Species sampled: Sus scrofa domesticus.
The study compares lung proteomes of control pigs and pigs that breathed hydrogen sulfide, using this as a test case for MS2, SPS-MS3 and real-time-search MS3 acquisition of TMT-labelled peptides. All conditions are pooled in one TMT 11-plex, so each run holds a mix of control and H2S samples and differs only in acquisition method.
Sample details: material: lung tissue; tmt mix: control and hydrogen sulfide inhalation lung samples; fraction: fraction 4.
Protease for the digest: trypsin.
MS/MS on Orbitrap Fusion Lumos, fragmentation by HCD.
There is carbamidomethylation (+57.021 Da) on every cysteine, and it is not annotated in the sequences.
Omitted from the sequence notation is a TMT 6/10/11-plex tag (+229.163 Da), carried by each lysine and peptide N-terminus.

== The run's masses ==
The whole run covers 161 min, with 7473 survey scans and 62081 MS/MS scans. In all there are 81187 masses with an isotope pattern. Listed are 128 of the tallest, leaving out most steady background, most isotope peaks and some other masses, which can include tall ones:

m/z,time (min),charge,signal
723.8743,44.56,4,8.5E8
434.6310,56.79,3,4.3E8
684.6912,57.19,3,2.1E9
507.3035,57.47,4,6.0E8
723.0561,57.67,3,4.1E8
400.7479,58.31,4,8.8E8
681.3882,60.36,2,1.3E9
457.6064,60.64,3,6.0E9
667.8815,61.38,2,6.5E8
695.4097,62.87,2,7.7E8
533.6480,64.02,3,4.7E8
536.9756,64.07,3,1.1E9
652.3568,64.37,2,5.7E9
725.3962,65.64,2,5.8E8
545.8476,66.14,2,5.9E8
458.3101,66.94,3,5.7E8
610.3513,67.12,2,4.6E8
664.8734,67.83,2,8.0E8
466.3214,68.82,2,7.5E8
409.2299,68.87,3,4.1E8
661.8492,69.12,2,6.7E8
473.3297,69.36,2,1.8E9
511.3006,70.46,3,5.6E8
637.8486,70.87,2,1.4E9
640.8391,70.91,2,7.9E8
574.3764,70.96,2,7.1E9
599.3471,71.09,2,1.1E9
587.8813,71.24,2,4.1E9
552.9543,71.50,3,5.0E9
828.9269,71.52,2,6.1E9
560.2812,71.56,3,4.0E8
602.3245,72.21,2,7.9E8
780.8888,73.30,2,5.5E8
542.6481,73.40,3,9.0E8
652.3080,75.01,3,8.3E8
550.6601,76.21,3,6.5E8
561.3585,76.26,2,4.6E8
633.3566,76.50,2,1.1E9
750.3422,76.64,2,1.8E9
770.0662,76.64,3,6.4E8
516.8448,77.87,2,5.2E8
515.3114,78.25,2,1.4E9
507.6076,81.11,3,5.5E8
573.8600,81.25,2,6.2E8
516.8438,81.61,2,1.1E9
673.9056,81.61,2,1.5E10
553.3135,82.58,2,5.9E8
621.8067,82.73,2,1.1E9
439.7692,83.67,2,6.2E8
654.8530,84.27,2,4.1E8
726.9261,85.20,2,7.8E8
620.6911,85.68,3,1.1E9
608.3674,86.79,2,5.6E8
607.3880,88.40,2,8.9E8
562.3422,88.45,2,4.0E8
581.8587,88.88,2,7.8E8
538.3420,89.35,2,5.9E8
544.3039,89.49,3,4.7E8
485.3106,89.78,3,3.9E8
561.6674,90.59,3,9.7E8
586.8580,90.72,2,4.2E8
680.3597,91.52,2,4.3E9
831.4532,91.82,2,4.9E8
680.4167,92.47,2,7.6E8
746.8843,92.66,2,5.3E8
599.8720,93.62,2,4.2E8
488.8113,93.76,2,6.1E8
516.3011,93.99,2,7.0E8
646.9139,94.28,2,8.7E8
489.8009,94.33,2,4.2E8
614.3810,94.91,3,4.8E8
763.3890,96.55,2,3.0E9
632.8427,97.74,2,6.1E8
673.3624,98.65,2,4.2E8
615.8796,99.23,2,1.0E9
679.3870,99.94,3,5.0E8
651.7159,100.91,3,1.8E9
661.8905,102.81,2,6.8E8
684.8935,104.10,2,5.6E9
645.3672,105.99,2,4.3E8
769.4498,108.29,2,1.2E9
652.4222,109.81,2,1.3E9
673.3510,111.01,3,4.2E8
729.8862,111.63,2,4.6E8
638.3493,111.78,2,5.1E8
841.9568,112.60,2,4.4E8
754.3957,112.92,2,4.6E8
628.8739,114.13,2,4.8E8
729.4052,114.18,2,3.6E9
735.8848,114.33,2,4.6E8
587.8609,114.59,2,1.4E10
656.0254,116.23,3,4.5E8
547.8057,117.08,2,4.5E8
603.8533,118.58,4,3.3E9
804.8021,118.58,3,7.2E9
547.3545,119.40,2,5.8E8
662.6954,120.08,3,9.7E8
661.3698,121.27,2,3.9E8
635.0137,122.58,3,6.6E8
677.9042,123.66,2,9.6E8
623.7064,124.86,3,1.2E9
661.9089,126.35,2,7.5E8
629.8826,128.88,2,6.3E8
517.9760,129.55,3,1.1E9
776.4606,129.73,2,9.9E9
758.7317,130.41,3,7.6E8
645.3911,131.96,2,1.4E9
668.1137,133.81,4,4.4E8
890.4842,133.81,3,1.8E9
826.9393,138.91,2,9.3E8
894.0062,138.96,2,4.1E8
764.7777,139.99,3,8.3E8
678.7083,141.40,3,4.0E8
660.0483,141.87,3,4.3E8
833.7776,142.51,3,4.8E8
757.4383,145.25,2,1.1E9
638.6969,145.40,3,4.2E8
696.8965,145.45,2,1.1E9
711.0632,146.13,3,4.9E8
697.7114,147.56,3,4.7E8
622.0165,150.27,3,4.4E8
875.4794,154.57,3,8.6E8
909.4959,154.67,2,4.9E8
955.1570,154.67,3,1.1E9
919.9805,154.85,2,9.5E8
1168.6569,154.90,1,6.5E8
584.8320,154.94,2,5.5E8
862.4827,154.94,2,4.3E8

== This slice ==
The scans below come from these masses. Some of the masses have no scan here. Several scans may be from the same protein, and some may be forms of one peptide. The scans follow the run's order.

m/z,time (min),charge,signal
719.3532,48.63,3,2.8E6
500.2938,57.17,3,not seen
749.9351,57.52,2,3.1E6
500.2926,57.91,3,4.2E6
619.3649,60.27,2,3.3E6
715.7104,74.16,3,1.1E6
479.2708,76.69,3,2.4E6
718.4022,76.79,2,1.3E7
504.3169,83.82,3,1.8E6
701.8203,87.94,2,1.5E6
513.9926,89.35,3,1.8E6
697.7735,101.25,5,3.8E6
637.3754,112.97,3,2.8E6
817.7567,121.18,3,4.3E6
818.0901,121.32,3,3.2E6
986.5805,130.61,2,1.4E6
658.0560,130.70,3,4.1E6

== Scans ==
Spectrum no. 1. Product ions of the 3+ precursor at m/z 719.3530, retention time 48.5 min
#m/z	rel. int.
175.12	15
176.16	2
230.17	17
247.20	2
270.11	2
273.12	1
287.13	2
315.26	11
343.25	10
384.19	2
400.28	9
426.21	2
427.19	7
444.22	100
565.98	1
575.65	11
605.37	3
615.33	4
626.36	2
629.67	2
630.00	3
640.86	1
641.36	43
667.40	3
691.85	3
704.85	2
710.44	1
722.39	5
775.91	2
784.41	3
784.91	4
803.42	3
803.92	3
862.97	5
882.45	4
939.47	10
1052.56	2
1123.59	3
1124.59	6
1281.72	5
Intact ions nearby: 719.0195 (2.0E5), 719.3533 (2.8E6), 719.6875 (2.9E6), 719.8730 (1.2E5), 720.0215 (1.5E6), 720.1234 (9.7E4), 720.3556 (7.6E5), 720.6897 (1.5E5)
Shortlist: no peptide assigned

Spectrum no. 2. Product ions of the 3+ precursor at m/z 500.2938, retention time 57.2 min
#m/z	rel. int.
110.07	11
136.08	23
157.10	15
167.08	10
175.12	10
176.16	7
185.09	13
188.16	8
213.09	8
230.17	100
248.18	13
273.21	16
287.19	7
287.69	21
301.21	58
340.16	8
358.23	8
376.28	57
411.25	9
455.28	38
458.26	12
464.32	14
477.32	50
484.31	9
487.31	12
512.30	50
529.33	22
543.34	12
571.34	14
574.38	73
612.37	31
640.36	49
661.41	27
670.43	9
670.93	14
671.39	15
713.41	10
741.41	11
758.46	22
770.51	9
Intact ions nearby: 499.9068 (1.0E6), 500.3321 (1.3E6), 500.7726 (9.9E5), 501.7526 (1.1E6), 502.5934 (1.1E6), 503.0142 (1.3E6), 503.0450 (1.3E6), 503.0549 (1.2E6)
Shortlist: {"APGGQTPSPTK": "almost certain"}
Fragment assignments:
  230.17 intact tag
  574.38 y3
  301.21 b1
  376.28 y1
  512.30 b4
  477.32 y2
  640.36 b5
  455.28 b3
  612.37 a5
  661.41 y4
  758.46 y5
  287.69 y3(2+)
  273.21 a1
  157.10 internal-PS-28
  185.09 internal-PS
  741.41 b6
  167.08 internal-PS-18
  713.41 a6
  484.31 a4
  340.16 internal-PGGQ

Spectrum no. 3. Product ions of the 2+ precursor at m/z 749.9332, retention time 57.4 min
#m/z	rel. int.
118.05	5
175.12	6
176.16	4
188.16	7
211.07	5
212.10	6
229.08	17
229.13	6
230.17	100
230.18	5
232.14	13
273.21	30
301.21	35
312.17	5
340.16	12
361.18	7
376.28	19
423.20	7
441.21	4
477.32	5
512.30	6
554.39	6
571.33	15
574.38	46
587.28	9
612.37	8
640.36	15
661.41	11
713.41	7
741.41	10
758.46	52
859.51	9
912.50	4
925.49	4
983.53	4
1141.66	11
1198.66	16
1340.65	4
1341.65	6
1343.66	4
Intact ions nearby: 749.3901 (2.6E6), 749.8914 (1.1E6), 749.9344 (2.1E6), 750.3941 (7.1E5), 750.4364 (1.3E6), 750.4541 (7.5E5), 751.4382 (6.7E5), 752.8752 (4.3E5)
Same neutral mass as scan 2, in a different charge state and at about the same time. Shared peaks include that scan's b4, b5, b6, y1, y2, y3, y4 and y5.
Shortlist: {"APGGQTPSPTK": "almost certain"}
Fragment assignments:
  230.17 intact tag
  758.46 y5
  574.38 y3
  301.21 b1
  273.21 a1
  376.28 y1
  1198.66 y10
  640.36 b5
  340.16 internal-PGGQ
  661.41 y4
  741.41 b6
  859.51 y6
  612.37 a5
  713.41 a6
  212.10 internal-PGG
  512.30 b4
  477.32 y2
  441.21 internal-PGGQT
  925.49 b8

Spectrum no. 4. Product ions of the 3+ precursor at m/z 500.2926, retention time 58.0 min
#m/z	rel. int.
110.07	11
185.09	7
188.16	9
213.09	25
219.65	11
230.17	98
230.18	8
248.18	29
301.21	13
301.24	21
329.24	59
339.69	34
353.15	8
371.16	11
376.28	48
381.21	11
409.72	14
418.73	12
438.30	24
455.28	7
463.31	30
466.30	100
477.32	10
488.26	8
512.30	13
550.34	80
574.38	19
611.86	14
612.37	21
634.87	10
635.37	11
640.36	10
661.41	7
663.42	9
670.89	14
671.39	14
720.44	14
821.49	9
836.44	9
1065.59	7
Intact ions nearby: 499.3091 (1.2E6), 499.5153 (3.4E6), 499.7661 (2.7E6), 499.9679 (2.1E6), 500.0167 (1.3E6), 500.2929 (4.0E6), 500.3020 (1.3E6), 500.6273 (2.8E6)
Same precursor as scan 2. Recurring here: scan 2's b1, b3, b4, b5, y1, y2, y3 and y4.
Shortlist: {"APGGQTPSPTK": "highly likely"}
Fragment assignments:
  230.17 intact tag
  376.28 y1
  612.37 a5
  574.38 y3
  301.21 b1
  512.30 b4
  477.32 y2
  640.36 b5
  455.28 b3
  661.41 y4

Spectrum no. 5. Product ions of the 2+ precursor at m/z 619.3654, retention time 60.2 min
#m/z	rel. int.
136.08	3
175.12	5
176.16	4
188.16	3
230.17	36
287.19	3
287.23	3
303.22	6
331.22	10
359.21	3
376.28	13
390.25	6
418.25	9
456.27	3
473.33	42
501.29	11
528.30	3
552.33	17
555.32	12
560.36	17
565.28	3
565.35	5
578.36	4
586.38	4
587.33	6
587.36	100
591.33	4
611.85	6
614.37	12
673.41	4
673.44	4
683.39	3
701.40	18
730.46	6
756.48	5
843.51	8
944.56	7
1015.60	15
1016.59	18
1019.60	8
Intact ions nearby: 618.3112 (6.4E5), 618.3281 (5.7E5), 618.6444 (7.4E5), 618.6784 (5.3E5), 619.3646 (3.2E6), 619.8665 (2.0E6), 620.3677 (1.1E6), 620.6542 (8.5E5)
Shortlist: {"TSM[Oxidation]LSPK": "almost certain"}
Fragment assignments:
  587.36 parent-64(2+)
  473.33 y2
  230.17 intact tag
  701.40 b5-64
  560.36 y3
  376.28 y1
  614.37 b4-64
  501.29 b3-64
  331.22 b1
  418.25 b2
  843.51 y6-64
  390.25 a2
  303.22 a1
  756.48 y5-64
  673.44 y4
  565.28 b3

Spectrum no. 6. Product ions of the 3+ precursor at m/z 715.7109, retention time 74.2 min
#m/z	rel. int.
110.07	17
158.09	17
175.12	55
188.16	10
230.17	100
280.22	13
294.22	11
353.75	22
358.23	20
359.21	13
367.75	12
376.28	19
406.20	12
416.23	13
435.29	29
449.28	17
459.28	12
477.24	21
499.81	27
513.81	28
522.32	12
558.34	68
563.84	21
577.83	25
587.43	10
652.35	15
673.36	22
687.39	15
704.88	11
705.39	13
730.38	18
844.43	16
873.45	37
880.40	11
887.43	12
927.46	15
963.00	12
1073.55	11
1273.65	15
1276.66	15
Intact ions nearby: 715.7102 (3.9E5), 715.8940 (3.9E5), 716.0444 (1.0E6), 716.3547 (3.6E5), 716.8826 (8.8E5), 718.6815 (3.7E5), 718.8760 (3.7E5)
Shortlist: {"KFYEQM[Oxidation]NGPVAGSSR": "almost certain"}
Fragment assignments:
  230.17 intact tag
  175.12 y1
  513.81 b4(2+)
  577.83 b5(2+)
  673.36 y7
  477.24 y5
  730.38 y8
  449.28 b3(2+)
  158.09 y1-17
  844.43 y9
  927.46 y10-64
  406.20 y4
  367.75 b2(2+)
  294.22 b1(2+)
  587.43 b1

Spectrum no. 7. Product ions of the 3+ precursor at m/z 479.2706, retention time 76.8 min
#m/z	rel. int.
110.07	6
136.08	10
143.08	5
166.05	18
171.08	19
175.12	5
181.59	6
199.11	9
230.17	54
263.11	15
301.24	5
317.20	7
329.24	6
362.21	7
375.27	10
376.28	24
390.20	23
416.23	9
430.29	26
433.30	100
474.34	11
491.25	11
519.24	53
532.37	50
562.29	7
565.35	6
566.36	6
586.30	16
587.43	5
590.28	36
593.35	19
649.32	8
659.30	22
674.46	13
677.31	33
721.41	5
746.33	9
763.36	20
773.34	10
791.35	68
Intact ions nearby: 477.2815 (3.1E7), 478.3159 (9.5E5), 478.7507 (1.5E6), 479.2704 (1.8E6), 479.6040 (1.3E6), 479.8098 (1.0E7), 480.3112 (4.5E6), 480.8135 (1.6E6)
Shortlist: {"CEASNIVGK": "almost certain"}
Fragment assignments:
  433.30 y2
  791.35 b5
  230.17 intact tag
  519.24 b2
  532.37 y3
  590.28 b3
  677.31 b4
  376.28 y1
  390.20 b1
  659.30 b4-18
  763.36 a5
  491.25 a2
  773.34 b5-18
  649.32 a4
  562.29 a3
  362.21 a1

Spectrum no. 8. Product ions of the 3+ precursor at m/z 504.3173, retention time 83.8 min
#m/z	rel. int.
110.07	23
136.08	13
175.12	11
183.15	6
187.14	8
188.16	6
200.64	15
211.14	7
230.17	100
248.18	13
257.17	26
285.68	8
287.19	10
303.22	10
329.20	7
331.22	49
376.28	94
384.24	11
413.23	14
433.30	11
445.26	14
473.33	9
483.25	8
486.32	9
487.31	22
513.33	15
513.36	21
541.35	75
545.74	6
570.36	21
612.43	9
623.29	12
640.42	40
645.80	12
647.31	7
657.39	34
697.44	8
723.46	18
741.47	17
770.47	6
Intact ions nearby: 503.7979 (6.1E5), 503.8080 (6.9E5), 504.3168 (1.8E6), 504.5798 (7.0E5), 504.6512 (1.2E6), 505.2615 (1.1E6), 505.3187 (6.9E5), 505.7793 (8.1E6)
Shortlist: {"TPIVTLSGHK": "almost certain"}
Fragment assignments:
  230.17 intact tag
  376.28 y1
  541.35 b3
  331.22 b1
  640.42 b4
  657.39 y4
  257.17 y2(2+)
  110.07 immonium H
  513.36 a3
  570.36 y3
  723.46 b5-18
  741.47 b5
  513.33 y2
  303.22 a1
  612.43 a4
  285.68 y3(2+)
  211.14 internal-PI
  329.20 y4(2+)
  770.47 y5
  183.15 internal-PI-28

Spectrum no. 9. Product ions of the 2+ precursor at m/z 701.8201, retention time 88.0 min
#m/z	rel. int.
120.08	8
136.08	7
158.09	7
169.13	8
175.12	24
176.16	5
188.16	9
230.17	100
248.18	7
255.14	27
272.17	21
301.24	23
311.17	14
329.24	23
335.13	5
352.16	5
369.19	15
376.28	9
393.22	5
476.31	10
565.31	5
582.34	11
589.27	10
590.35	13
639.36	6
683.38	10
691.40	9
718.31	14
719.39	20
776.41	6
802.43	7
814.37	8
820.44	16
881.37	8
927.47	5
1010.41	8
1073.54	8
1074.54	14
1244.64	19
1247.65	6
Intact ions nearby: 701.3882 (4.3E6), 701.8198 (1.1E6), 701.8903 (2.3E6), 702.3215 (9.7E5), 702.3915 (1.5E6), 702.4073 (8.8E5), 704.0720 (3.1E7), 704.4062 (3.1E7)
Shortlist: {"EDDEYEAFR": "almost certain"}
Fragment assignments:
  230.17 intact tag
  175.12 y1
  718.31 b4
  589.27 b3
  120.08 immonium F
  881.37 b5
  814.37 y6
  1010.41 b6
  158.09 y1-17
  136.08 immonium Y
  393.22 y3

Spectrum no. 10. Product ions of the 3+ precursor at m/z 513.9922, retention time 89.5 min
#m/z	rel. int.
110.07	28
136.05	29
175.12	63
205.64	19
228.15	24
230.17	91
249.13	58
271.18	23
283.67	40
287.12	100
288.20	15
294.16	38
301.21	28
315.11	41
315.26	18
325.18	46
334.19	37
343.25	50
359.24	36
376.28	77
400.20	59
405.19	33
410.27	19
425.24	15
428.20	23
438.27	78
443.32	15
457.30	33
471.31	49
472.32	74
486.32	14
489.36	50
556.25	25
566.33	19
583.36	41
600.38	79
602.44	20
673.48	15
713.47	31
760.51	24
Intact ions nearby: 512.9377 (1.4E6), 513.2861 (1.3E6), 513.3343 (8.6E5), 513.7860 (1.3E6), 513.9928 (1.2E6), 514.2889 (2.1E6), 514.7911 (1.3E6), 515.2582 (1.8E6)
Shortlist: {"AHQTISALIK": "almost certain"}
Fragment assignments:
  230.17 intact tag
  438.27 b2
  376.28 y1
  489.36 y2
  325.18 b4-18(2+)
  283.67 b3(2+)
  334.19 b4(2+)
  301.21 b1
  110.07 immonium H
  760.51 y5
  602.44 y3
  566.33 b3
  410.27 a2
  425.24 b6-18(2+)
  673.48 y4

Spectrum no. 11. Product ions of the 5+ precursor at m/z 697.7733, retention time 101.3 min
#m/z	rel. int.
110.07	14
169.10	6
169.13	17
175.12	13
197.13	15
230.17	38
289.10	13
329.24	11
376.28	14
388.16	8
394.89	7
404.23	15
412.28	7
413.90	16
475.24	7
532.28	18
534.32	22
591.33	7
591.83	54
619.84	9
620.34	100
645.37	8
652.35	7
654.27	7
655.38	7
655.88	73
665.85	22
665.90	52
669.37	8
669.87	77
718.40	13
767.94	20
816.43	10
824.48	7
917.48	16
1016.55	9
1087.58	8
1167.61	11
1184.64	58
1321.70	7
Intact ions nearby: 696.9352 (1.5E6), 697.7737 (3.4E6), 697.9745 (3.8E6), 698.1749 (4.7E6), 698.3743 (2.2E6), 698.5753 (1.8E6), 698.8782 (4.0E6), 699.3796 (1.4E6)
Shortlist: {"VHKEDDGVPVICQVEHPAVTGNLQTQR": "almost certain"}
Fragment assignments:
  620.34 b7(2+)
  669.87 b8(2+)
  1184.64 y11
  591.83 b6(2+)
  230.17 intact tag
  534.32 b5(2+)
  767.94 b10(2+)
  532.28 y4
  169.13 internal-VP-28
  413.90 b7(3+)
  917.48 y8
  404.23 y3
  197.13 internal-VP
  110.07 immonium H
  718.40 b9(2+)
  289.10 internal-CQ
  175.12 y1
  1167.61 y11-17
  329.24 b1
  816.43 y7
  1016.55 y9
  1087.58 y10
  388.16 internal-CQV
  645.37 y5
  394.89 b6(3+)
  1321.70 y12
  652.35 y12-18(2+)
  412.28 b3(2+)
  824.48 b11(2+)
  169.10 internal-PA

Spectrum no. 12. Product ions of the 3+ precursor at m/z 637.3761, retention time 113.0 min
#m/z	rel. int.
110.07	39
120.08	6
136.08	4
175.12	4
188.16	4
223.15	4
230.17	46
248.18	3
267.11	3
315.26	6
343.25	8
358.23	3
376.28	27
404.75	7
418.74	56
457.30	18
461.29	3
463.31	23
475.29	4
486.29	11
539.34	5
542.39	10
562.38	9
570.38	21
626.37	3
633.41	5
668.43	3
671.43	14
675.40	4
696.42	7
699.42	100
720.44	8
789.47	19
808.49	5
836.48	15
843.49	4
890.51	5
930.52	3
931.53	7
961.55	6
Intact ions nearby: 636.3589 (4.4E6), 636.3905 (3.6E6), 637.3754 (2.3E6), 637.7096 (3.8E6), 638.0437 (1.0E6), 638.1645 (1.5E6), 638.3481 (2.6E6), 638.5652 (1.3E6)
Shortlist: {"LNLEHIATS[Dehydrated]SAVSK": "highly likely"}
Fragment assignments:
  699.42 b4
  418.74 b5(2+)
  230.17 intact tag
  110.07 immonium H
  376.28 y1
  463.31 y2
  570.38 b3
  789.47 y6
  457.30 b2
  836.48 b5
  671.43 a4
  542.39 a3
  562.38 y3
  720.44 y5
  343.25 b1
  315.26 a1
  961.55 y8
  808.49 a5
  890.51 y7
  633.41 y4
  223.15 y2-18(2+)
  475.29 b6(2+)
  267.11 internal-EH

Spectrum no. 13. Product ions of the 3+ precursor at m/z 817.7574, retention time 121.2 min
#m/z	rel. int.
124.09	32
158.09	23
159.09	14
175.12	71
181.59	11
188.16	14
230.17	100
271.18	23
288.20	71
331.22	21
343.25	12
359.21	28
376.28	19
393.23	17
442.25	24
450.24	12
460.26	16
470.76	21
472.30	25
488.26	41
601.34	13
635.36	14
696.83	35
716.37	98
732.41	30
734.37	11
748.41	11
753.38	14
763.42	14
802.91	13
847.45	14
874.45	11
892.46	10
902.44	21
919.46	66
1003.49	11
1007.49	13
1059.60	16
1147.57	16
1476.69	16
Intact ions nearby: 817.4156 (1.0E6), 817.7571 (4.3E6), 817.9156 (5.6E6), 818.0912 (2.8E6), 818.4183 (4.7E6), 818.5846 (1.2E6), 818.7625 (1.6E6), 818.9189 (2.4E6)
Shortlist: {"IEYQEDRNDLVISETELR": "almost certain"}
Fragment assignments:
  230.17 intact tag
  288.20 y2
  175.12 y1
  696.83 b9(2+)
  472.30 b2
  271.18 y2-17
  158.09 y1-17
  1059.60 y9
  847.45 y7
  763.42 b4
  635.36 b3
  753.38 b10(2+)
  1007.49 b6
  802.91 b11(2+)
  343.25 b1
  874.45 b5-18
  734.37 y6
  892.46 b5
Likely interfering peptide: EELDWTTNELR/2 at m/z 817.92, with b2 488.26, b3 601.34, b4 716.37, b5 902.44, y7 919.46, b6 1003.49, y9 1147.57

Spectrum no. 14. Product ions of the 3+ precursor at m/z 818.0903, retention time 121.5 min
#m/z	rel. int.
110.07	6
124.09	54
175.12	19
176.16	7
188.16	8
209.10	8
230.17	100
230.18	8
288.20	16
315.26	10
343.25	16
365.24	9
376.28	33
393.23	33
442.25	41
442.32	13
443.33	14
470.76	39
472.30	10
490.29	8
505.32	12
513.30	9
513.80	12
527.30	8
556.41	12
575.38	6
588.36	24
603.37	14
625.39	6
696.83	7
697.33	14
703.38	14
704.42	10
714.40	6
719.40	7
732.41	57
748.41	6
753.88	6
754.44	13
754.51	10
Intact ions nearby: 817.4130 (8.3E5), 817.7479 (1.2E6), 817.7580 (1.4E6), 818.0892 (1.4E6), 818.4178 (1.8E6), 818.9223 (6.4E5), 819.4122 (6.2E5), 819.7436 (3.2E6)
Shortlist: {"IEYQEDRNDLVISETELR picked at isotope +1": "about even"}
Fragment assignments:
  230.17 intact tag
  175.12 y1
  343.25 b1
  288.20 y2
  697.33 b9(2+) iso1
  315.26 a1
  472.30 b2
  696.83 b9(2+)

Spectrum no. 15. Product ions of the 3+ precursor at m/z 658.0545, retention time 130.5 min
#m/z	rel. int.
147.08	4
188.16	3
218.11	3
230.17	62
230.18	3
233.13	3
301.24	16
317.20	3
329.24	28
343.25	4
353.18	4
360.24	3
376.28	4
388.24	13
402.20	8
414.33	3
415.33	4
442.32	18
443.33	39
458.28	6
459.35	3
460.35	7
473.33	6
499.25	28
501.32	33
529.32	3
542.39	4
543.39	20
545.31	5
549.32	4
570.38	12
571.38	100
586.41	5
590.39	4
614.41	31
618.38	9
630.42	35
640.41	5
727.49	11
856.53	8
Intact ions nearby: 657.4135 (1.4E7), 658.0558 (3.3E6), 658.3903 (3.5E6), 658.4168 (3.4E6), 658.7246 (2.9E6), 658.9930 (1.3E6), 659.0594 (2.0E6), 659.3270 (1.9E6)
Shortlist: {"SALLLEPYKPPSAQ": "almost certain"}
Fragment assignments:
  230.17 intact tag
  501.32 b3
  614.41 b4
  499.25 y5
  388.24 b2
  727.49 b5
  618.38 internal-PYK
  402.20 y4
  856.53 b6
  473.33 a3
  586.41 a4
  353.18 internal-PPSA
  147.08 y1
  317.20 b1
  218.11 y2
  360.24 a2

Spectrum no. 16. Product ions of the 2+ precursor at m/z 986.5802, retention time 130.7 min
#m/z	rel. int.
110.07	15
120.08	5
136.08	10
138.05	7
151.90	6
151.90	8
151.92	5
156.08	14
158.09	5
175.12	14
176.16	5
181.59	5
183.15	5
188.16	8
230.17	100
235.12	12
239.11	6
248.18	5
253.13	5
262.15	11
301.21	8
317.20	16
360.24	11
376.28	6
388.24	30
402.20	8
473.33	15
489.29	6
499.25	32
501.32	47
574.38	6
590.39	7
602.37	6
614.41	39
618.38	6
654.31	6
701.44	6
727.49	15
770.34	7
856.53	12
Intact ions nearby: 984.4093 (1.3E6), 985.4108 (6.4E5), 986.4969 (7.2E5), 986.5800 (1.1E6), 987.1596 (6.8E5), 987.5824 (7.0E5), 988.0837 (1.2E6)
Same neutral mass as scan 15, at another charge and at about the same time. The peaks in common include scan 15's b1, b2, b3, b4, b5, b6, y4 and y5.
Shortlist: {"SALLLEPYKPPSAQ": "almost certain"}
Fragment assignments:
  230.17 intact tag
  501.32 b3
  614.41 b4
  499.25 y5
  388.24 b2
  317.20 b1
  473.33 a3
  727.49 b5
  856.53 b6
  360.24 a2
  136.08 immonium Y
  402.20 y4
  618.38 internal-PYK

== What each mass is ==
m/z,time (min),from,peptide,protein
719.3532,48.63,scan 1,unlabelled,-
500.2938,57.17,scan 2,APGGQTPSPTK,CAP2
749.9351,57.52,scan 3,APGGQTPSPTK,CAP2
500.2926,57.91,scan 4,APGGQTPSPTK,CAP2
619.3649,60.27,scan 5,TSM[Oxidation]LSPK,Vacuolar protein sorting-associated protein 35 (A0A480X4F2)
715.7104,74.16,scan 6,KFYEQM[Oxidation]NGPVAGSSR,EEF1D
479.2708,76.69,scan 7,CEASNIVGK,Cell adhesion molecule 1 (A0A8D1YG11)
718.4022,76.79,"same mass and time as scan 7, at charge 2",CEASNIVGK,Cell adhesion molecule 1 (A0A8D1YG11)
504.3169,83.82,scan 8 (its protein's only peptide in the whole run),TPIVTLSGHK,WDR12 (rests on one peptide)
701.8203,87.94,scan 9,EDDEYEAFR,SURP and G-patch domain-containing protein 1 (A0A480MTN6)
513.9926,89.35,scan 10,AHQTISALIK,Vacuolar protein sorting-associated protein 35 (A0A480X4F2)
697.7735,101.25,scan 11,VHKEDDGVPVICQVEHPAVTGNLQTQR,Cell adhesion molecule 1 (A0A8D1YG11)
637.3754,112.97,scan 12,LNLEHIATS[Dehydrated]SAVSK,Vacuolar protein sorting-associated protein 35 (A0A480X4F2)
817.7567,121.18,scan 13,IEYQEDRNDLVISETELR,CAP2
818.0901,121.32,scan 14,IEYQEDRNDLVISETELR picked at isotope +1 (uncertain),"CAP2, if the peptide is right"
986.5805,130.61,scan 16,SALLLEPYKPPSAQ,GET3
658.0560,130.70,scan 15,SALLLEPYKPPSAQ,GET3

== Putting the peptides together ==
- Scans 2, 3, 4 and 13: 2 peptides of Adenylyl cyclase-associated protein (CAP2, A0A4X1VN46). These scans cover residues 294-304 and 334-351 of its 486 residues. Scan 14 may belong here too.
- Scans 5, 10 and 12: 3 peptides of Vacuolar protein sorting-associated protein 35 (A0A480X4F2). These scans cover residues 55-61, 383-396 and 564-573 of its 796 residues.
- Scans 7 and 11: 2 peptides of Cell adhesion molecule 1 (A0A8D1YG11). These scans cover residues 278-304 and 382-390 of its 524 residues.